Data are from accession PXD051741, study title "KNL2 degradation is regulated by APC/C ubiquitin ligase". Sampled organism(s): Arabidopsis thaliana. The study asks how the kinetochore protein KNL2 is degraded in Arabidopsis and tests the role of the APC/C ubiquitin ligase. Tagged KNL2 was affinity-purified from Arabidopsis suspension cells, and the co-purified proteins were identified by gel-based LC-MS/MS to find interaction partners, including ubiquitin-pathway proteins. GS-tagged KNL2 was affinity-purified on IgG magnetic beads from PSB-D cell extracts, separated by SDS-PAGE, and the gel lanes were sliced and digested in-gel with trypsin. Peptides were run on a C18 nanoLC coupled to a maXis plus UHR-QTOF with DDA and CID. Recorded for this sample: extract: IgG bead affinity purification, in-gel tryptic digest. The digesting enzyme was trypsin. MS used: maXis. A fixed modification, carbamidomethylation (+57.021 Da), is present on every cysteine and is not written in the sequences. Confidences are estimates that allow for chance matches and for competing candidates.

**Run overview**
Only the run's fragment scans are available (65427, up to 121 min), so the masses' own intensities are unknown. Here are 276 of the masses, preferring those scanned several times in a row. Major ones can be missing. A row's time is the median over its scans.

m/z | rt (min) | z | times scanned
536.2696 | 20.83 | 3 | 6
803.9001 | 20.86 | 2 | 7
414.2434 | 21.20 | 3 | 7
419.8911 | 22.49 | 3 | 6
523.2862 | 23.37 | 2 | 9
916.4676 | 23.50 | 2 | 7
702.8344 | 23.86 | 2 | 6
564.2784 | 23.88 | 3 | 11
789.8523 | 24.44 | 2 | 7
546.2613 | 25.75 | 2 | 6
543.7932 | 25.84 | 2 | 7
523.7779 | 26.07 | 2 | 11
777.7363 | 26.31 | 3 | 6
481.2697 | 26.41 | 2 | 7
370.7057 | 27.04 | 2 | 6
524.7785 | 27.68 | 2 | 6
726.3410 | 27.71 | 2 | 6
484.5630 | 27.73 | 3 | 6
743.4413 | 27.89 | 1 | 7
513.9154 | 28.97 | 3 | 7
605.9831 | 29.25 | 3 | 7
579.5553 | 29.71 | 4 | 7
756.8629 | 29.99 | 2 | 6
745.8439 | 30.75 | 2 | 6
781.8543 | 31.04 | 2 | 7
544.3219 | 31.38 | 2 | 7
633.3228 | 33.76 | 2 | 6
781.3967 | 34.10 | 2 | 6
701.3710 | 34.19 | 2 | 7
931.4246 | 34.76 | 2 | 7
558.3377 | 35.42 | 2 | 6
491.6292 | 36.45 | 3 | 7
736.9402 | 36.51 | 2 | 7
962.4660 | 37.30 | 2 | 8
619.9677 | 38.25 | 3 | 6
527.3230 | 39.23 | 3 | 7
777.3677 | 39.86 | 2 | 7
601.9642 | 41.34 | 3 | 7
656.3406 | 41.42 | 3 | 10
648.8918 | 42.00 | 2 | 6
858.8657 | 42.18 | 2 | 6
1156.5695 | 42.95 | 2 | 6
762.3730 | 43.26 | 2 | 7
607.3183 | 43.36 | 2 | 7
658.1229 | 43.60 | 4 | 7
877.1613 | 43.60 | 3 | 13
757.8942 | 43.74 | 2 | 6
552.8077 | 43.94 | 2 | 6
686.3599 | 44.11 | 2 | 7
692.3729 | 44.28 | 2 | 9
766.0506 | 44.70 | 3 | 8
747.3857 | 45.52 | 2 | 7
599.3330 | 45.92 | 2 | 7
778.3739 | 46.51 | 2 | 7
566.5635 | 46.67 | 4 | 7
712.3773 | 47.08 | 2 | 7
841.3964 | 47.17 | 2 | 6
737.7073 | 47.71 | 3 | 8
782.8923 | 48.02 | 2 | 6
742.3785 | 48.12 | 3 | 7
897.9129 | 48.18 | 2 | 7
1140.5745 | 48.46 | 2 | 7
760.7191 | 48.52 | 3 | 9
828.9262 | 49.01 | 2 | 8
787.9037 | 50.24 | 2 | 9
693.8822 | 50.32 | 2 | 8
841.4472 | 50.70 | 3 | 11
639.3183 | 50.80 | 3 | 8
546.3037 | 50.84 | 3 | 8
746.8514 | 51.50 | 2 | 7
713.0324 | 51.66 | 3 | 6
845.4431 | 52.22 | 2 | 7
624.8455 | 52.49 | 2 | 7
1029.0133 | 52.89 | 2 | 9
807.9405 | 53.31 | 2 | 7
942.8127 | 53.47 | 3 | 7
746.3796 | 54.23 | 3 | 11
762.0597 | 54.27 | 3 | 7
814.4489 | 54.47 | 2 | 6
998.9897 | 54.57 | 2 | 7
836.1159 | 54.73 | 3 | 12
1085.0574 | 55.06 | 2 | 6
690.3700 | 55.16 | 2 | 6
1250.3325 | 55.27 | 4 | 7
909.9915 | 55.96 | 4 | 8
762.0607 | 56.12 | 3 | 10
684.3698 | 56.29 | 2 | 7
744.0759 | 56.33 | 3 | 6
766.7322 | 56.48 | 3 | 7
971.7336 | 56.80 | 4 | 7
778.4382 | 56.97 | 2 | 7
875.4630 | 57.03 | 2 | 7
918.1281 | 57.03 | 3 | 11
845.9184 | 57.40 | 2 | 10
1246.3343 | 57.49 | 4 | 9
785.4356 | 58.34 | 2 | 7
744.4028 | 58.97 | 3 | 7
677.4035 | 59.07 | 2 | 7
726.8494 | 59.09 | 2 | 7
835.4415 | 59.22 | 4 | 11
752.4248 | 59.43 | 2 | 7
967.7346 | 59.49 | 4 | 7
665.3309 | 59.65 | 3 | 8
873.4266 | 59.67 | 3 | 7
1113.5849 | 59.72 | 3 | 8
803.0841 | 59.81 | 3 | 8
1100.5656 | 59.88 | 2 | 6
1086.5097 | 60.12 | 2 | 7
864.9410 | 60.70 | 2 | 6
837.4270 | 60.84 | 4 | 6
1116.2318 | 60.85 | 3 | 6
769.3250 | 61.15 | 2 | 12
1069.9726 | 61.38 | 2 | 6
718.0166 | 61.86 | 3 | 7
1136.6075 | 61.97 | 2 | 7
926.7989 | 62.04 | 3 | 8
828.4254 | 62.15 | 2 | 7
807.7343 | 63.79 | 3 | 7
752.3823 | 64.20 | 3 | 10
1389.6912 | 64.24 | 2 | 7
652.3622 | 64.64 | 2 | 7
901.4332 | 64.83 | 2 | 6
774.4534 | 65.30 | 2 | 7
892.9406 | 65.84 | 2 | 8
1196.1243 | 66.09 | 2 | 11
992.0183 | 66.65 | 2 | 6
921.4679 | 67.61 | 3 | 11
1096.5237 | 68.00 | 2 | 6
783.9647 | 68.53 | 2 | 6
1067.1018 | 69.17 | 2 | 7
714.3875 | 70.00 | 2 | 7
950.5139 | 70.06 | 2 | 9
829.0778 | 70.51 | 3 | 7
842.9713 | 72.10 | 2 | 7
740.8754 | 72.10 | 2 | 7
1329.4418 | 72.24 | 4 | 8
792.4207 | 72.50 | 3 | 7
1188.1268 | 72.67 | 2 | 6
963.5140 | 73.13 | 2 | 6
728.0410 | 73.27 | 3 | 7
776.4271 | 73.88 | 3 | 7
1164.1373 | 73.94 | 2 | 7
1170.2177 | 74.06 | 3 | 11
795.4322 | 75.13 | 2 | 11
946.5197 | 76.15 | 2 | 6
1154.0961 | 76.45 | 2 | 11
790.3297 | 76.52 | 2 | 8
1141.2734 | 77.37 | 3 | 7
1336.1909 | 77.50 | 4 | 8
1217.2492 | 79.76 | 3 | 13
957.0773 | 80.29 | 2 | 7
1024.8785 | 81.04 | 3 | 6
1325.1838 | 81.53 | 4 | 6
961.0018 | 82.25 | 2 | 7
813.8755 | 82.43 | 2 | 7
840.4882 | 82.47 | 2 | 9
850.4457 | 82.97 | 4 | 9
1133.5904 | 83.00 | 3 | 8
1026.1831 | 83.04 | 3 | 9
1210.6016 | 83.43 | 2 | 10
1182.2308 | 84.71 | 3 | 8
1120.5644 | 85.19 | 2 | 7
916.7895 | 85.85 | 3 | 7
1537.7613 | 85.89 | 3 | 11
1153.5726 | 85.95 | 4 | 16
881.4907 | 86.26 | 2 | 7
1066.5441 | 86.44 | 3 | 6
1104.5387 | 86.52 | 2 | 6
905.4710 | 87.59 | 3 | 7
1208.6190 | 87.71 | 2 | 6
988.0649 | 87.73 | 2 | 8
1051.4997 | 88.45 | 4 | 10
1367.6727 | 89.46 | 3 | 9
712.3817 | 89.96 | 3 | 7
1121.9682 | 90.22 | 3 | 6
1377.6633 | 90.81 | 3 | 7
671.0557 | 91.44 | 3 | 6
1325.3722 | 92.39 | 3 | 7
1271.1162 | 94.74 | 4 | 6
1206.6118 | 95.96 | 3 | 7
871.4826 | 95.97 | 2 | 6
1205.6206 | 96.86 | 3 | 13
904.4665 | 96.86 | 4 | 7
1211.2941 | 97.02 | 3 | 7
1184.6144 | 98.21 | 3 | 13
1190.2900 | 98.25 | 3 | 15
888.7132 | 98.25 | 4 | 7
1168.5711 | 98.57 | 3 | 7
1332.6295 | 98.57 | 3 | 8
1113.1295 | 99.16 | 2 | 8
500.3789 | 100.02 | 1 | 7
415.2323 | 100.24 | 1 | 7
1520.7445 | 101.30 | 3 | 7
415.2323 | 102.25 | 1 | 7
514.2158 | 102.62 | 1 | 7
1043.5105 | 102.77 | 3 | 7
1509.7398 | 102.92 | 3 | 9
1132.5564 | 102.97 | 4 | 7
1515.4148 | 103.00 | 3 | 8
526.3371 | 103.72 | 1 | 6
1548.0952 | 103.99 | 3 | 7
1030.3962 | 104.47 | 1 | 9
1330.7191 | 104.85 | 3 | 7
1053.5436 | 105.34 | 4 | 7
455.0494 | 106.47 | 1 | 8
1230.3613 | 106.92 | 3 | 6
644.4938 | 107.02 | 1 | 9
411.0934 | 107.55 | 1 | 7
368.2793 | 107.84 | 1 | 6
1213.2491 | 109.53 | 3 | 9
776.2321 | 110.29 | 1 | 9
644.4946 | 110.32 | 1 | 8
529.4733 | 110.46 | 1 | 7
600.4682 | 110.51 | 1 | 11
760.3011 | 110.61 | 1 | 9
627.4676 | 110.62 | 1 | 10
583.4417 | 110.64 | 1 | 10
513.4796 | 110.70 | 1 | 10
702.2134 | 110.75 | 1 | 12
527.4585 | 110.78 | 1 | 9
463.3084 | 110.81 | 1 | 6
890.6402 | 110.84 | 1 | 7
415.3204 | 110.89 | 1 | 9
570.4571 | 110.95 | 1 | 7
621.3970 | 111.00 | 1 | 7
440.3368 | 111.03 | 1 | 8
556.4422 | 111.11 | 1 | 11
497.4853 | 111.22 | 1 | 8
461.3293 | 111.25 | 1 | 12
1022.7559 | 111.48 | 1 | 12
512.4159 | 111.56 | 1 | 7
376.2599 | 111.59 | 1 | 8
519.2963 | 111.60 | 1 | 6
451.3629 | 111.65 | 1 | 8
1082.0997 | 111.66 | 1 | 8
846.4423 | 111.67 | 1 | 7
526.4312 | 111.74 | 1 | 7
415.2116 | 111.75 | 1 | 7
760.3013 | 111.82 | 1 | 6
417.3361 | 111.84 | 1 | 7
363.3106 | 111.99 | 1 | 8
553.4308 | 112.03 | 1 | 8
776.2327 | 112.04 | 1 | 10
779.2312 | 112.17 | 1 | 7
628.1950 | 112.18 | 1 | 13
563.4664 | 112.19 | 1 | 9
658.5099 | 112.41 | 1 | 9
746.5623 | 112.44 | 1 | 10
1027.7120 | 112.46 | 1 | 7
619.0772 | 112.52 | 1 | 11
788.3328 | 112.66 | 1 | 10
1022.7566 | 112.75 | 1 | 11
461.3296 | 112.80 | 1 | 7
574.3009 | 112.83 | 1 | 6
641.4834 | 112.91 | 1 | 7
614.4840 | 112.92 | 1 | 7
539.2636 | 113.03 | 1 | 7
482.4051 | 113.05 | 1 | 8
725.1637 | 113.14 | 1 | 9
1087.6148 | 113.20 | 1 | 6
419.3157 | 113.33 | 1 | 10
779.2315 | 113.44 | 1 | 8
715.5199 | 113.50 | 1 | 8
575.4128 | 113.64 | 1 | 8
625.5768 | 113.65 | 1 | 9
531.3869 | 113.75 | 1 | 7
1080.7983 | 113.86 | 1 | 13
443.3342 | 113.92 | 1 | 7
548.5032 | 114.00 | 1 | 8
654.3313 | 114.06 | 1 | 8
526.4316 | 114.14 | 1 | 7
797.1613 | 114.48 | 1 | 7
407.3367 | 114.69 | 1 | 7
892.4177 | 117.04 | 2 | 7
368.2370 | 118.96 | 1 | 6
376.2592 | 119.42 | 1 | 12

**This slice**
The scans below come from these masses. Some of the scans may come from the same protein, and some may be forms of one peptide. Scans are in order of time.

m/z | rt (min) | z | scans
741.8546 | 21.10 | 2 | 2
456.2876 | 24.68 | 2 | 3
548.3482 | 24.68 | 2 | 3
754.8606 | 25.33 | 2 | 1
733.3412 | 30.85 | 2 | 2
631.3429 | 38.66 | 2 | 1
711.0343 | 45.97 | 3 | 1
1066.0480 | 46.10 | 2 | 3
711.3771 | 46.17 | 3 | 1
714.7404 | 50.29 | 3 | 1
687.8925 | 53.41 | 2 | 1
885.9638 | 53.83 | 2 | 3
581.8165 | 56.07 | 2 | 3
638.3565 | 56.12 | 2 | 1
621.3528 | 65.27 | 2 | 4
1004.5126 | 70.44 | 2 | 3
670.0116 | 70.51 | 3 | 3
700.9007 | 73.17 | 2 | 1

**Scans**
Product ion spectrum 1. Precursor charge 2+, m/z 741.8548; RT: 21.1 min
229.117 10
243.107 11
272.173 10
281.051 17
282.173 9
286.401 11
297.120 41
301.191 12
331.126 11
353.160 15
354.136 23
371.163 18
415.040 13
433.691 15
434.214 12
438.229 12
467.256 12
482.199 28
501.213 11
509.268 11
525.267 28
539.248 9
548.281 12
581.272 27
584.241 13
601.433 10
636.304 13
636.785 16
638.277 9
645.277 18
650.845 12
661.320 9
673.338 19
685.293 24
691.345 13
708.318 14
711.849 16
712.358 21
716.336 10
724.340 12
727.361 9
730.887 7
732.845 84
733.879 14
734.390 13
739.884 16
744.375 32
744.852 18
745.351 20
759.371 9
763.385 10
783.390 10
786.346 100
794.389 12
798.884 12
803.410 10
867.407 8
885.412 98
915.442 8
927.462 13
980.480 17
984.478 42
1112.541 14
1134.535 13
Ranking:
#1 QGQGQVVTCSGAYK 99%
From: DNA damage-binding protein 1b (DDB1B, O49552)
Identified fragments:
ion	m/z
int GQG	243.107
b3-NH3	297.120
b4-H2O	353.160
b4-NH3	354.136
b4	371.163
y4	438.229
b5-NH3	482.199
y5	525.267
b6-NH3	581.272
y6	685.293
prec-H2O^2	732.845
y7	786.346
y8-H2O	867.407
y8	885.412
y9	984.478
y10	1112.541

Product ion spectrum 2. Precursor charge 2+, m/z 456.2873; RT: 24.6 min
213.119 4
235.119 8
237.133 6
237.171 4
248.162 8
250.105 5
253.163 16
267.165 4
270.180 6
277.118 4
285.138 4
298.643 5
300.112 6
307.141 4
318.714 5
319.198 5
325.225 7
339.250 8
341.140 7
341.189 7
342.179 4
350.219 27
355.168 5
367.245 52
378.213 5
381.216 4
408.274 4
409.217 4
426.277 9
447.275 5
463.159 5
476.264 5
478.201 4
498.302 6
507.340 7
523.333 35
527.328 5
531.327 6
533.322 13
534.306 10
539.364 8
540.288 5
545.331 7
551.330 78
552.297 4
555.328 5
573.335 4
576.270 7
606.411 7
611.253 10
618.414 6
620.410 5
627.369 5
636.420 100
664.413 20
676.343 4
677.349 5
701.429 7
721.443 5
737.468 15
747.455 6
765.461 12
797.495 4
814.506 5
Ranking:
#1 PIRPSITK 99%
From: DNA damage-binding protein 1b (DDB1B, O49552) (or a close relative)
Identified fragments:
ion	m/z
y2	248.162
b5-H2O^2	267.165
a3	339.250
b3-NH3	350.219
b3	367.245
a5	523.333
b5-H2O	533.322
b5-NH3	534.306
y5	545.331
b5	551.330
a6	636.420
b6	664.413
y6	701.429
a7	737.468
b7-H2O	747.455
b7	765.461
y7	814.506

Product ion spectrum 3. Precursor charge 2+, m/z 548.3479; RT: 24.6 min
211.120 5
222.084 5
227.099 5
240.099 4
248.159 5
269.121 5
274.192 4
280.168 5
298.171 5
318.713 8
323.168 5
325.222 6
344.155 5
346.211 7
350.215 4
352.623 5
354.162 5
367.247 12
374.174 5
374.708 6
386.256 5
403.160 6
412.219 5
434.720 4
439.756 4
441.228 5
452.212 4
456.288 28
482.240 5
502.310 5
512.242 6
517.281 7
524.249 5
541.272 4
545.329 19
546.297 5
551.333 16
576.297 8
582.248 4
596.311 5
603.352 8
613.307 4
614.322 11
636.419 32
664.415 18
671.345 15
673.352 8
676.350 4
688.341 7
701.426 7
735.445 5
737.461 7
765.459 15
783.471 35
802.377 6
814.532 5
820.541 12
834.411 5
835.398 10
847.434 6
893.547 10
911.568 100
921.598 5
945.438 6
Relative to scan 2, this peptide measures about 184.12 Da heavier. The peaks in common include scan 2's y2, y5 and y6. Moved by the same mass: that scan's b5 to 735.445 (b7 here).
Ranking:
#1 AIPIRPSITK 99%
From: DNA damage-binding protein 1b (DDB1B, O49552) (or a close relative)
Identified fragments:
ion	m/z
y2	248.159
int PIR	367.247
y8^2	456.288
y5	545.329
int PIRPSI	664.415
y6	701.426
b7	735.445
y8-H2O	893.547
y8	911.568

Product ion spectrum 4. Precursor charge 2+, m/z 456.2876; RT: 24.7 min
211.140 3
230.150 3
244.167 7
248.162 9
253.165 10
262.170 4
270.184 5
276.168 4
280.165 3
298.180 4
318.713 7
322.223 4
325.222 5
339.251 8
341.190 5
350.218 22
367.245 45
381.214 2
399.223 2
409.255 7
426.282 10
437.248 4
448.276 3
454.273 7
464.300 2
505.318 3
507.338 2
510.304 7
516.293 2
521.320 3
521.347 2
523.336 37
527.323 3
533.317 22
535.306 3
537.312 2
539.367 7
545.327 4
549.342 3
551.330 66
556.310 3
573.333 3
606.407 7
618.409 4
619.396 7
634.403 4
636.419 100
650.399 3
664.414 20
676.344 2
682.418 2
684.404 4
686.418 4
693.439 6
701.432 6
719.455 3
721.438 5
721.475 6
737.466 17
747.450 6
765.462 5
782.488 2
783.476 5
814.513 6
The same precursor as scan 2 and at about the same time. The peaks in common include that scan's b3, b5, b6, b7, y2, y5, y6 and y7.
Ranking:
#1 PIRPSITK 99%
From: DNA damage-binding protein 1b (DDB1B, O49552) (or a close relative)
Identified fragments:
ion	m/z
y2-H2O	230.150
y2	248.162
b5^2	276.168
a3	339.251
int RPS	341.190
b3-NH3	350.218
b3	367.245
int PSIT	399.223
y4	448.276
int IRPS	454.273
b4	464.300
a5	523.336
y5-H2O	527.323
b5-H2O	533.317
y5	545.327
b5	551.330
a6	636.419
b6	664.414
y6-NH3	684.404
y6	701.432
a7	737.466
b7-H2O	747.450
b7	765.462
y7	814.513

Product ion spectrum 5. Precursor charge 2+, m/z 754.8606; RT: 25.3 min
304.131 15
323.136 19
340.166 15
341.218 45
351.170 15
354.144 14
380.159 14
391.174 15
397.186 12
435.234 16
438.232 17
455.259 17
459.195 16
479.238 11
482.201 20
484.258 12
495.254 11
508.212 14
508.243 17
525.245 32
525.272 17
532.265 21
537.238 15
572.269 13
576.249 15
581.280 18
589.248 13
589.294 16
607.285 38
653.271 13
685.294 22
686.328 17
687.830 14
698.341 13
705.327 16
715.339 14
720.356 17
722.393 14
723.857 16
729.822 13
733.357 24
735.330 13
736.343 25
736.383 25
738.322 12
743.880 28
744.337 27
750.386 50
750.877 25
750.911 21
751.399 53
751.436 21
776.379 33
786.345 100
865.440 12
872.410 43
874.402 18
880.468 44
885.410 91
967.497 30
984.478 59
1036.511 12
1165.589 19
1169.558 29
Against scan 1, this peptide measures about 26.01 Da heavier. Shared peaks include scan 1's y4, y5, y6, y7, y8 and y9.
Ranking:
#1 [+26.0157]-QGQGQVVTCSGAYK 85%
From: DNA damage-binding protein 1b (DDB1B, O49552)
Identified fragments:
ion	m/z
b3-NH3	323.136
b3	340.166
b4-NH3	380.159
b4	397.186
y4	438.232
b5-NH3	508.212
y5-NH3	508.243
b5	525.245
y5	525.272
b6-NH3	607.285
y6	685.294
y7	786.345
y8	885.410
y9	984.478
y11	1169.558

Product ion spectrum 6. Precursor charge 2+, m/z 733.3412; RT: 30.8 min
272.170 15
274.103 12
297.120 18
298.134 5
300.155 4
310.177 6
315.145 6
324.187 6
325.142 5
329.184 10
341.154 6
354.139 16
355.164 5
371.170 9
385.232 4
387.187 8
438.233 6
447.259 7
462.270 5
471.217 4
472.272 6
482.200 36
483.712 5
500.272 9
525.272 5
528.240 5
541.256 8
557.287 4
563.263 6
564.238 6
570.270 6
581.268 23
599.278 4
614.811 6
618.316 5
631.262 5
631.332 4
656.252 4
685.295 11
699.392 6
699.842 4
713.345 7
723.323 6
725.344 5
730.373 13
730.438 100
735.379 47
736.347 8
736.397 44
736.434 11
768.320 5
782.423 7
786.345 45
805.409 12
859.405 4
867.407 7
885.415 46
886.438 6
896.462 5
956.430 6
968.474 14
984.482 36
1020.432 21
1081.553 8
Relative to scan 1, the neutral mass is about 17.03 Da lighter. Recurring here: that scan's y4, y5, y6, y7, y8 and y9. Moved by the same mass: that scan's b4 to 354.139.
Ranking:
#1 [-17.0265]-QGQGQVVTCSGAYK 99%
From: DNA damage-binding protein 1b (DDB1B, O49552)
Identified fragments:
ion	m/z
b3	297.120
y2	310.177
b4	354.139
int GQGQ	371.170
y4	438.233
b5	482.200
y5	525.272
b6-H2O	563.263
b6-NH3	564.238
b6	581.268
y6	685.295
y7	786.345
y8-H2O	867.407
y8	885.415
y9	984.482

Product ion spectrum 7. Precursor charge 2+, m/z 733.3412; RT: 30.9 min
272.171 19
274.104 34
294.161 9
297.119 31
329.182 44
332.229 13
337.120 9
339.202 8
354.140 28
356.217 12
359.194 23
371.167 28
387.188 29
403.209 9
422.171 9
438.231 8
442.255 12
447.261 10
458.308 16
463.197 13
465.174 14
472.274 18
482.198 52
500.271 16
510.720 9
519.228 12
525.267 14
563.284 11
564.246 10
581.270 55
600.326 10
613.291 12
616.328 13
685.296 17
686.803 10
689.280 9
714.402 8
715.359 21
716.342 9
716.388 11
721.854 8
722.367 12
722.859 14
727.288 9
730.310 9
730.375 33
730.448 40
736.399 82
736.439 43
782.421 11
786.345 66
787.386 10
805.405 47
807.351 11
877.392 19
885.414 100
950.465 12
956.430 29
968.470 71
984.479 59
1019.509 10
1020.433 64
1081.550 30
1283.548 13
The same precursor as scan 6 and at about the same time. Shared peaks include scan 6's b5, b6, y4, y5, y6, y7, y8 and y9.
Ranking:
#1 [-17.0265]-QGQGQVVTCSGAYK 99%
From: DNA damage-binding protein 1b (DDB1B, O49552)
Identified fragments:
ion	m/z
b3	297.119
b4	354.140
int GQGQ	371.167
y4	438.231
b5-NH3	465.174
b5	482.198
y5	525.267
b6-NH3	564.246
b6	581.270
y6	685.296
y7	786.345
y8	885.414
y9	984.479

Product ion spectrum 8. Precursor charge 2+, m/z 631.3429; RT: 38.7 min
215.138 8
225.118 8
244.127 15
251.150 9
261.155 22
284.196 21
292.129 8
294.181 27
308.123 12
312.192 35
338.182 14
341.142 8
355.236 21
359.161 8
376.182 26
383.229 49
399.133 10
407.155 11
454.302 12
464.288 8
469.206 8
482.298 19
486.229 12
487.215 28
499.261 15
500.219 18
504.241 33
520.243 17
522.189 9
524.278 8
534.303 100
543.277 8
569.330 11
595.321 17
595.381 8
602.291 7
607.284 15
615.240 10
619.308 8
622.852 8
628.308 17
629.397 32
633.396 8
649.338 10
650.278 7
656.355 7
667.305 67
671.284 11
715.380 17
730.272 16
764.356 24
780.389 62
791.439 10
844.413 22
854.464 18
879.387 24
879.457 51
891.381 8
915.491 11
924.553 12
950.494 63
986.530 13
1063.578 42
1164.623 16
Ranking:
#1 PTIAVLYQDNK 99%
From: DNA damage-binding protein 1b (DDB1B, O49552) (or a close relative)
Identified fragments:
ion	m/z
int TI	215.138
y2-NH3	244.127
y2	261.155
a3	284.196
int YQ	292.129
b3-H2O	294.181
b3	312.192
a4	355.236
y3	376.182
b4	383.229
int YQD	407.155
a5	454.302
b5-H2O	464.288
b5	482.298
y4-H2O	486.229
y4-NH3	487.215
y4	504.241
int LYQD	520.243
b6	595.381
y5-NH3	650.278
y5	667.305
y6	780.389
y7	879.457
y8	950.494
y9	1063.578
y10	1164.623

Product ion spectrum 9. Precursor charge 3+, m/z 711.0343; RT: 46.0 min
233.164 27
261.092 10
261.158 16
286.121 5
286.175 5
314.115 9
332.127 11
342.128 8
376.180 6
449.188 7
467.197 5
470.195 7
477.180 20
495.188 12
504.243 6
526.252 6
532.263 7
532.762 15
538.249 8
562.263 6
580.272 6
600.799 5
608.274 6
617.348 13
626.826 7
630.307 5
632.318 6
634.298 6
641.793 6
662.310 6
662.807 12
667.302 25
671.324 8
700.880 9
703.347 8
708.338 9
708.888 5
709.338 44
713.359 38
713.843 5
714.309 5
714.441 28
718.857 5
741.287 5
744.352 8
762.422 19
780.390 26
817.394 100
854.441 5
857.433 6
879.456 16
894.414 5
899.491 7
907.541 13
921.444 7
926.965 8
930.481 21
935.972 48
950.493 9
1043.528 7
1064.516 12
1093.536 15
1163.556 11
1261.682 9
Compared with scan 8, the neutral mass is about 869.41 Da heavier. The peaks in common include that scan's y3, y4, y5, y6, y7 and y8.
Ranking:
#1 FLYGCTKPTIAVLYQDNK 99%
From: DNA damage-binding protein 1b (DDB1B, O49552)
Identified fragments:
ion	m/z
a2	233.164
b2	261.158
int TIA	286.175
y3	376.180
y4	504.243
b9-NH3^2	526.252
b11^2	626.826
y5	667.302
y6	780.390
y15^2	854.441
y7	879.456
b16-H2O^2	926.965
b16^2	935.972
y8	950.493
y11	1261.682

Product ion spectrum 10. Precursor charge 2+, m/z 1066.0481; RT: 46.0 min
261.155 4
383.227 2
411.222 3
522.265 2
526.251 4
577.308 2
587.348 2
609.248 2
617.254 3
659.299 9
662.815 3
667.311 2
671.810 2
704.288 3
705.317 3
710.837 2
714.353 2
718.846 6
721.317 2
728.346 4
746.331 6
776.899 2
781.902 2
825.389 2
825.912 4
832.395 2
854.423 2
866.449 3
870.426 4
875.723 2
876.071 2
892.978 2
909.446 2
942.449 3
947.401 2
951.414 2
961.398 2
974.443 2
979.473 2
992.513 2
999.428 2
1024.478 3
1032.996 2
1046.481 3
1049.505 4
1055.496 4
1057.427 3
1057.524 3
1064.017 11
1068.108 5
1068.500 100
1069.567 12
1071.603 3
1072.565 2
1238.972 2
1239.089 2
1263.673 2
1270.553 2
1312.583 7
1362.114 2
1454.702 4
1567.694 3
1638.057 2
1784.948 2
Ranking:
#1 FLYGCTKPTIAVLYQDNK 85%
From: DNA damage-binding protein 1b (DDB1B, O49552)
Identified fragments:
ion	m/z
b2	261.155
int PTIA	383.227
b9-NH3^2	526.251
y5	667.311
b7	870.426
y17^2	992.513
prec-NH3^2	1057.524
b9	1068.500

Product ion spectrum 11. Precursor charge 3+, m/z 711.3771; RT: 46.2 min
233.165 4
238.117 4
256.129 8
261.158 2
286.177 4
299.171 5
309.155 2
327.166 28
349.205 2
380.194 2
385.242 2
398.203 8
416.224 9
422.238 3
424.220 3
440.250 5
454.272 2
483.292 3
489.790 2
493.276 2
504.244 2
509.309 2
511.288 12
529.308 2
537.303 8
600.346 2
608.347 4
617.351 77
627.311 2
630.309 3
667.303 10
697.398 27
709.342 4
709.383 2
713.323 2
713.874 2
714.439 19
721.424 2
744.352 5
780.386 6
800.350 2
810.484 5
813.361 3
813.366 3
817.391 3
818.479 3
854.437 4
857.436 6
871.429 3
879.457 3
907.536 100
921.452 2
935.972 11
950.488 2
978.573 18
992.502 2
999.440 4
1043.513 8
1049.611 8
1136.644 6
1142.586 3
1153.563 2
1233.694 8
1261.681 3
Ranking:
#1 FLYGCTKPTIAVLYQDNK isolated at M+1 90%
From: DNA damage-binding protein 1b (DDB1B, O49552)
Identified fragments:
ion	m/z
a2	233.165
b2	261.158
b3	424.220
y4	504.244
y5	667.303
y6	780.386
y15^2	854.437
y7	879.457
b16^2	935.972
y8	950.488
y17^2	992.502
y11	1261.681

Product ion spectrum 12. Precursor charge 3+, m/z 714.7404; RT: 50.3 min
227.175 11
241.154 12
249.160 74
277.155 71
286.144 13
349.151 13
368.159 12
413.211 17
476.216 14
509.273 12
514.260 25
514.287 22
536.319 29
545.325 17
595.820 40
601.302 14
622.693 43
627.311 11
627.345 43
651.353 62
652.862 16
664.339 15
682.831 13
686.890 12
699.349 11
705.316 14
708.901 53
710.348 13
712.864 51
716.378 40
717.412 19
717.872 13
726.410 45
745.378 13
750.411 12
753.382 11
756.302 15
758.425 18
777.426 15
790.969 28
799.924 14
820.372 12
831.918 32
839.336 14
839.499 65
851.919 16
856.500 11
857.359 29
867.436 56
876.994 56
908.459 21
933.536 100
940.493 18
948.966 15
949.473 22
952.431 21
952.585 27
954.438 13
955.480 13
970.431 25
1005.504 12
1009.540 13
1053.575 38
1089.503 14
Ranking:
#1 YLLGDHAGLIHLLVITHEK 99%
From: DNA damage-binding protein 1b (DDB1B, O49552)
Identified fragments:
ion	m/z
int LL	227.175
a2	249.160
b2	277.155
int THE	368.159
y3	413.211
y4	514.260
y9-H2O^2	536.319
y9^2	545.325
b11^2	595.820
y17^3	622.693
y5	627.345
b6	699.349
b13^2	708.901
y6	726.410
b14^2	758.425
y14^2	790.969
y7	839.499
b16-H2O^2	856.500
y16^2	876.994
y17^2	933.536
b9	940.493
y8	952.585
b10	1053.575

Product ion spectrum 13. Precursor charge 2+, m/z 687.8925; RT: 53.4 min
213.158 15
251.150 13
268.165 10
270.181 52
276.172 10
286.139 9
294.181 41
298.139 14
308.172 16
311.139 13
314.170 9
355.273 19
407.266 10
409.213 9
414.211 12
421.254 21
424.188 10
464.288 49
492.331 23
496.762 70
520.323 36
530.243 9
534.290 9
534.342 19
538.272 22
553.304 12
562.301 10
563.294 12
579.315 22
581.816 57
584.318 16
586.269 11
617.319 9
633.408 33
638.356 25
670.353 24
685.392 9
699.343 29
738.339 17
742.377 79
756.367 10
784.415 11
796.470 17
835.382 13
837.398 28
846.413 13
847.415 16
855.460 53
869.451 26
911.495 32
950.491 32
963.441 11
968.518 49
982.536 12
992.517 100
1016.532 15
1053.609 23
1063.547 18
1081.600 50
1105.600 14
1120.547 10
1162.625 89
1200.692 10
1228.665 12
Ranking:
#1 VIGLHLYDGLFK 99%
From: DNA damage-binding protein 1b (DDB1B, O49552)
Identified fragments:
ion	m/z
b2	213.158
int LH	251.150
b3	270.181
y2-H2O	276.172
int DGL	286.139
y2	294.181
int GLH	308.172
y3	407.266
int HLY	414.211
int IGLH	421.254
y4	464.288
a5	492.331
y8^2	496.762
b5	520.323
y9^2	553.304
y5	579.315
y10^2	581.816
b6	633.408
y11^2	638.356
y6	742.377
b7	796.470
y7	855.460
b8	911.495
b9	968.518
y8	992.517
a10	1053.609
b10	1081.600
y9	1105.600
y10	1162.625
b11	1228.665

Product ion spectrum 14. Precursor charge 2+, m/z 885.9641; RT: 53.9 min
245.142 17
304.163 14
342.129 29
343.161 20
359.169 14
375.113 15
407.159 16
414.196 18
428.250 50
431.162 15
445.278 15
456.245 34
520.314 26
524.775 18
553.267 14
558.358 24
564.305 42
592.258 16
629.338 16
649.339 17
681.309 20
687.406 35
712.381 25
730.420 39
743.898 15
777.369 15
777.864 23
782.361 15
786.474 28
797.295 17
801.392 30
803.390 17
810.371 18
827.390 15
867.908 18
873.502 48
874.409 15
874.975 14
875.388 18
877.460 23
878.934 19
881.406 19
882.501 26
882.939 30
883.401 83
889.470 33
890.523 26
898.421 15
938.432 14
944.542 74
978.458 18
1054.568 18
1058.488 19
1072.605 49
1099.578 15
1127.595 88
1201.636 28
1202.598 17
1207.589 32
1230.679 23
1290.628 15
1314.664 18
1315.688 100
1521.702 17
Ranking:
#1 N[+0.9840]GIGINEQASVELQGIK 90%
From: DNA damage-binding protein 1b (DDB1B, O49552) (or a close relative)
Identified fragments:
ion	m/z
b4	343.161
int GINE	414.196
y4-NH3	428.250
y4	445.278
b5	456.245
b6-NH3	553.267
y5	558.358
y12-H2O^2	649.339
y6	687.406
y7	786.474
b8-NH3	810.371
b8	827.390
y8	873.502
prec-NH3^2	877.460
b9-NH3	881.406
b9	898.421
y9	944.542
y10	1072.605
y11	1201.636
y12	1315.688

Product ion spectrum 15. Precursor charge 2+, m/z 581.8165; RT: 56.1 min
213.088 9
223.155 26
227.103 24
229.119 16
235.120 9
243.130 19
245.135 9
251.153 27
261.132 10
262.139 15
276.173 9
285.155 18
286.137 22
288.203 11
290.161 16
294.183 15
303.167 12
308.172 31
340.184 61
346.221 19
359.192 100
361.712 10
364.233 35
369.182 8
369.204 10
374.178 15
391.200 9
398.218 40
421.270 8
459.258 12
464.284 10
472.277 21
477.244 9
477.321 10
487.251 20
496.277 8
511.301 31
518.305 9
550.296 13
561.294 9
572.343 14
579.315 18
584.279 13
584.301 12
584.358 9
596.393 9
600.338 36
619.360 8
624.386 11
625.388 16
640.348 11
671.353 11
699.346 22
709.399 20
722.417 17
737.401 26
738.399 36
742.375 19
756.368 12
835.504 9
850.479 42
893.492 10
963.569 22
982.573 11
Relative to scan 13, the neutral mass is about 212.15 Da lighter. The peaks in common include that scan's y2, y4, y5 and y6. Shifted by that mass: scan 13's b5 to 308.172 (b3 here), b8 to 699.346 (b6 here), b9 to 756.368 (b7 here).
Ranking:
#1 GLHLYDGLFK 80%
From: DNA damage-binding protein 1b (DDB1B, O49552) (or a close relative), if the peptide is right
Identified fragments:
ion	m/z
y2-H2O	276.173
y5^2	290.161
y2	294.183
b3	308.172
y4	464.284
y5	579.315
a6	671.353
b6	699.346
y6	742.375
b7	756.368

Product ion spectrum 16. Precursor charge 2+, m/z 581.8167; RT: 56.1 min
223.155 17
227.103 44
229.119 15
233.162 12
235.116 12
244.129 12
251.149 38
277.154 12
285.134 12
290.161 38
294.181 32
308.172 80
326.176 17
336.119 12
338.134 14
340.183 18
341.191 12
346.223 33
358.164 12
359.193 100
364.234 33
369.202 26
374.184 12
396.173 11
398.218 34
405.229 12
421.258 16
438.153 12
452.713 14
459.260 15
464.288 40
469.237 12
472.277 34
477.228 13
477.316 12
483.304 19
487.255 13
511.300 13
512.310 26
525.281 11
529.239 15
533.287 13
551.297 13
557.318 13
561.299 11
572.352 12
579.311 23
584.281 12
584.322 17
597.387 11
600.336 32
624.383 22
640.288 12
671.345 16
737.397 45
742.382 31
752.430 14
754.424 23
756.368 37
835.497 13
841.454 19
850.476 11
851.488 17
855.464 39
Relative to scan 13, this peptide measures about 212.15 Da lighter. Recurring here: that scan's y2, y4, y5, y6 and y7. Moved by the same mass: scan 13's b5 to 308.172 (b3 here), b6 to 421.258 (b4 here), b7 to 584.322 (b5 here), b9 to 756.368 (b7 here).
Ranking:
#1 GLHLYDGLFK 99%
From: DNA damage-binding protein 1b (DDB1B, O49552) (or a close relative)
Identified fragments:
ion	m/z
y2-NH3	277.154
y5^2	290.161
y2	294.181
b3	308.172
int YDG	336.119
int LHL	364.234
b4	421.258
y4	464.288
int HLYD	529.239
y5-H2O	561.299
y5	579.311
b5	584.322
y6	742.382
b7	756.368
y7	855.464

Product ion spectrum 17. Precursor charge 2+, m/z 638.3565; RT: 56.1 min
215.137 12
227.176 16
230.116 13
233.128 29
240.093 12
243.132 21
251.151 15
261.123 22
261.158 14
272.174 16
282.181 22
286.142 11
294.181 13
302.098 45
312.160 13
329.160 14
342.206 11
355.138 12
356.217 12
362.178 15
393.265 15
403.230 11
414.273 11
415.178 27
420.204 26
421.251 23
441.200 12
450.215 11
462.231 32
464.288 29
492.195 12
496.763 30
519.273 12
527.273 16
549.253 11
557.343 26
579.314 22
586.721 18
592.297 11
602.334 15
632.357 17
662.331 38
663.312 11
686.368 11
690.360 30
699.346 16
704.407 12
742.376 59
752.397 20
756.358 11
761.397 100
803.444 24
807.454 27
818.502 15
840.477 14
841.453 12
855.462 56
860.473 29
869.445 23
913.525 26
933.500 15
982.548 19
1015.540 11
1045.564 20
Compared with scan 13, this peptide measures about 99.07 Da lighter. Shared peaks include scan 13's y2, y4, y5, y6, y7 and y8^2. Moved by the same mass: that scan's b5 to 421.251 (b4 here), b9 to 869.445 (b8 here).
Ranking:
#1 IGLHLYDGLFK 99%
From: DNA damage-binding protein 1b (DDB1B, O49552) (or a close relative)
Identified fragments:
ion	m/z
int DGL	286.142
y2	294.181
b4	421.251
y4	464.288
y8^2	496.763
y5	579.314
y6	742.376
a8	841.453
y7	855.462
b8	869.445

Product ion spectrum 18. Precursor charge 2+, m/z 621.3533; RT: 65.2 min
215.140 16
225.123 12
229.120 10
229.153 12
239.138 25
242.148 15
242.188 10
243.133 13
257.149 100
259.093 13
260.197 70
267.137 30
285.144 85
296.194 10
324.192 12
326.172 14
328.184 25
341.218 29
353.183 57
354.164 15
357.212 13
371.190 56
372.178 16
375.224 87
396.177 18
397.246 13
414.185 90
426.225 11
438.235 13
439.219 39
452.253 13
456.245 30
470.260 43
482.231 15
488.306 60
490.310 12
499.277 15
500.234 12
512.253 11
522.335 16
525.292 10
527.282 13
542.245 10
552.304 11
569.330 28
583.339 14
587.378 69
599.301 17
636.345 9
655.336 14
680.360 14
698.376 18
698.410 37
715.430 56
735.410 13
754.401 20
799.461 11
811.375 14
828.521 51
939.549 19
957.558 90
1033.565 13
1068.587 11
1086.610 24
Ranking:
#1 [+42.0106]-LEELQVLDIK 80%
From: DNA damage-binding protein 1b (DDB1B, O49552) (or a close relative), if the peptide is right
Identified fragments:
ion	m/z
int EL-CO	215.140
int EL-H2O	225.123
int LD	229.120
int LQ	242.148
y2-H2O	242.188
int EL	243.133
a2	257.149
int EE	259.093
y2	260.197
b2-H2O	267.137
b2	285.144
int VLD	328.184
int LQV	341.218
int EEL-H2O	354.164
y3-H2O	357.212
int EEL	372.178
y3	375.224
b3-H2O	396.177
b3	414.185
int QVLD	456.245
int ELQV	470.260
y4	488.306
int EELQ	500.234
y5	587.378
b5	655.336
y6-NH3	698.410
y6	715.430
b6	754.401
y7	828.521
y8-H2O	939.549
y8	957.558
y9-H2O	1068.587
y9	1086.610

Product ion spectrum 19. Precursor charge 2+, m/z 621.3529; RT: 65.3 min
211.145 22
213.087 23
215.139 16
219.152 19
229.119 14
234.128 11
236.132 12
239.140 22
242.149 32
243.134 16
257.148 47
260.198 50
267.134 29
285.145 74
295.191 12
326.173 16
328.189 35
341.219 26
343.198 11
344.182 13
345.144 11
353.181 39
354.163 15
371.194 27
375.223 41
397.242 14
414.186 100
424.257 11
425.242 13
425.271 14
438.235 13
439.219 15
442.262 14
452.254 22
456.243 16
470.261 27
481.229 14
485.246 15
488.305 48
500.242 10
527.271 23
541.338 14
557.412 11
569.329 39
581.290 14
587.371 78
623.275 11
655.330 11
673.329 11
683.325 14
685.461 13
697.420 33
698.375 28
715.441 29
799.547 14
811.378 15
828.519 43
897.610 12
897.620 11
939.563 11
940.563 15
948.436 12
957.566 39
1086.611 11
Ranking:
#1 [+42.0106]-LEELQVLDIK 90%
From: DNA damage-binding protein 1b (DDB1B, O49552) (or a close relative)
Identified fragments:
ion	m/z
int EL-CO	215.139
int LD	229.119
int LQ	242.149
int EL	243.134
a2	257.148
y2	260.198
b2-H2O	267.134
b2	285.145
int VLD	328.189
int LQV	341.219
int ELQ-H2O	353.181
int ELQ	371.194
y3	375.223
b3	414.186
int QVLD	456.243
int ELQV	470.261
y4	488.305
b4	527.271
y5	587.371
b5	655.330
y6-H2O	697.420
y6	715.441
y7	828.519
y8-H2O	939.563
y8	957.566
y9	1086.611

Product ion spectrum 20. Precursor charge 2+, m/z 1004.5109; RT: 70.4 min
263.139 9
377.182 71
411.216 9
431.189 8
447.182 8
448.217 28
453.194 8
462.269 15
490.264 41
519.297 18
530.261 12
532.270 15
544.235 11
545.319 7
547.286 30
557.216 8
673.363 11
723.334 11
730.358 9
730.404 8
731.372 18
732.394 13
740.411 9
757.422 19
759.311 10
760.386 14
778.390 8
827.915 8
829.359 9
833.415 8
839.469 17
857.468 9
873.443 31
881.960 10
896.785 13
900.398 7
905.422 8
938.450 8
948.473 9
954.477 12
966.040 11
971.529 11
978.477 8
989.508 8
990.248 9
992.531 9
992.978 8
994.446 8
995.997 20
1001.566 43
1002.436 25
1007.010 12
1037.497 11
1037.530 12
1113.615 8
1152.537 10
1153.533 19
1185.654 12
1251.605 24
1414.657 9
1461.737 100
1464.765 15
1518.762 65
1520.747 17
Ranking:
#1 YVNLGPIVDFCVVDLER 99%
From: DNA damage-binding protein 1b (DDB1B, O49552)
Identified fragments:
ion	m/z
b2	263.139
b3	377.182
a4	462.269
b4	490.264
b5-NH3	530.261
y4	532.270
b5	547.286
y6	730.404
y12^2	731.372
b7	757.422
b8-NH3	839.469
y15^2	873.443
b9-NH3	954.477
b9	971.529
prec-NH3^2	995.997
y8	1037.497
y9	1152.537
y10	1251.605
y12	1461.737
y13	1518.762

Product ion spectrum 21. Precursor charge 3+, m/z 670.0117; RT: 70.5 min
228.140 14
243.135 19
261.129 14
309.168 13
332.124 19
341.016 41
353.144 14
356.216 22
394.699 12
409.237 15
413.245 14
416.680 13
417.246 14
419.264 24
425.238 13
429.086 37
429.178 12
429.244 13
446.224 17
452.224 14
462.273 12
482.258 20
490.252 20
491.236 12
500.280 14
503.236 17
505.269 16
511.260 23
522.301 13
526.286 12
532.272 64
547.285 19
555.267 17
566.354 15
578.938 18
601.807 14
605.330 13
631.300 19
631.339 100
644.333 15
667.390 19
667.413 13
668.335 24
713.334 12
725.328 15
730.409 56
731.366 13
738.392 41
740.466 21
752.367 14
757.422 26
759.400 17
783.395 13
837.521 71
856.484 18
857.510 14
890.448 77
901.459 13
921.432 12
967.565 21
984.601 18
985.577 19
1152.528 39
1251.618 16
Same neutral mass as scan 20, in a different charge state and at about the same time. The peaks in common include that scan's b5, b7, y4, y6, y9, y10 and y12^2.
Ranking:
#1 YVNLGPIVDFCVVDLER 99%
From: DNA damage-binding protein 1b (DDB1B, O49552)
Identified fragments:
ion	m/z
y3	417.246
int PIVD	425.238
y4	532.272
b5	547.285
y5	631.339
b6	644.333
y6	730.409
y12^2	731.366
b7	757.422
b8	856.484
y7	890.448
y9	1152.528
y10	1251.618

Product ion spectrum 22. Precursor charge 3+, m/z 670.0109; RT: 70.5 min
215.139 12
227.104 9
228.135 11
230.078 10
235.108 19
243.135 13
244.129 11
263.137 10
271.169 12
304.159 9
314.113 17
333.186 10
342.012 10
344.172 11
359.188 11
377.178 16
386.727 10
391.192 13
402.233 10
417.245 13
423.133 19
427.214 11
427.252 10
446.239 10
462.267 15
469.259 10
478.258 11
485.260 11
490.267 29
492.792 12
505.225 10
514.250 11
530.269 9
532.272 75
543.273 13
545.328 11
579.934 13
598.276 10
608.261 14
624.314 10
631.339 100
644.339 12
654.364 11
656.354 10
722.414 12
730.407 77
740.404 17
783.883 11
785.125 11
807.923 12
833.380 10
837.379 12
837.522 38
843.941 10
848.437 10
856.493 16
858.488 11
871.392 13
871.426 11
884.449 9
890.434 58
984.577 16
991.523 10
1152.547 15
Same precursor as scan 21 and at about the same time. Recurring here: that scan's b6, b8, y3, y4, y5, y6, y7 and y9.
Ranking:
#1 YVNLGPIVDFCVVDLER 99%
From: DNA damage-binding protein 1b (DDB1B, O49552)
Identified fragments:
ion	m/z
int LE-CO	215.139
int NL	228.135
int LE	243.135
b2	263.137
y2	304.159
b3	377.178
y3	417.245
int DFC	423.133
int VVDL	427.252
a4	462.267
b4	490.267
b5-NH3	530.269
y4	532.272
y5	631.339
b6	644.339
y6	730.407
b7-NH3	740.404
y14-NH3^2	807.923
b8	856.493
y7	890.434
y9	1152.547

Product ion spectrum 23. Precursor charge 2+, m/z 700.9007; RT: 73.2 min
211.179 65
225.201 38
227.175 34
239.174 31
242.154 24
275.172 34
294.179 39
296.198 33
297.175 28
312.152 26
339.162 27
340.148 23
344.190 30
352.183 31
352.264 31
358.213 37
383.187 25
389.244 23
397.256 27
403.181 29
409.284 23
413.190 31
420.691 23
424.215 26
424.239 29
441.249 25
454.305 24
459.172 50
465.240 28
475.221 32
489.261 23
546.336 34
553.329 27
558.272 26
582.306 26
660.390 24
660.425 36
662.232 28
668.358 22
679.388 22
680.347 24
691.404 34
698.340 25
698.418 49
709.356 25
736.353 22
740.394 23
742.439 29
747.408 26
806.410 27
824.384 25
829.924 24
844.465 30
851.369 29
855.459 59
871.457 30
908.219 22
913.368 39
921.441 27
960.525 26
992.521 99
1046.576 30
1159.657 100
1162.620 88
Ranking: unidentified

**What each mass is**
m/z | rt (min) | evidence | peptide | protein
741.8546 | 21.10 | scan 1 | QGQGQVVTCSGAYK | DDB1B
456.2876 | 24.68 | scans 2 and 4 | PIRPSITK | DDB1B (or a close relative)
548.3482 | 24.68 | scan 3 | AIPIRPSITK | DDB1B (or a close relative)
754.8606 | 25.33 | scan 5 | [+26.0157]-QGQGQVVTCSGAYK | DDB1B
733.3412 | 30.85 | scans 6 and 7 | [-17.0265]-QGQGQVVTCSGAYK | DDB1B
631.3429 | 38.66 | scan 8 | PTIAVLYQDNK | DDB1B (or a close relative)
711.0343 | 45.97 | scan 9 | FLYGCTKPTIAVLYQDNK | DDB1B
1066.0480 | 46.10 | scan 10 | FLYGCTKPTIAVLYQDNK | DDB1B
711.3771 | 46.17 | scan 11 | FLYGCTKPTIAVLYQDNK isolated at M+1 | DDB1B
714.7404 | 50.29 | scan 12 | YLLGDHAGLIHLLVITHEK | DDB1B
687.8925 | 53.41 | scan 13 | VIGLHLYDGLFK | DDB1B
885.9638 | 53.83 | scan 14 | N[+0.9840]GIGINEQASVELQGIK | DDB1B (or a close relative)
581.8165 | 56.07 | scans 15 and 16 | GLHLYDGLFK | DDB1B (or a close relative)
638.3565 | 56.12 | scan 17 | IGLHLYDGLFK | DDB1B (or a close relative)
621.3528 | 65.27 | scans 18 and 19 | [+42.0106]-LEELQVLDIK | DDB1B (or a close relative)
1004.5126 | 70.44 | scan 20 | YVNLGPIVDFCVVDLER | DDB1B
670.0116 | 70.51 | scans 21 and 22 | YVNLGPIVDFCVVDLER | DDB1B
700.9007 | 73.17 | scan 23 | no label | -

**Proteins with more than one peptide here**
- Scans 1, 2, 3, 4, 5, 6, 7, 8, 9, 10, 11, 12, 13, 14, 16, 17, 19, 20, 21 and 22: 12 peptides of DNA damage-binding protein 1b (DDB1B, O49552). These scans cover residues 129-140, 158-185, 247-256, 268-286, 345-375 and 384-400 of its 1088 residues. 7 of the peptides could also come from a close relative. Scans 15 and 18 may belong here too.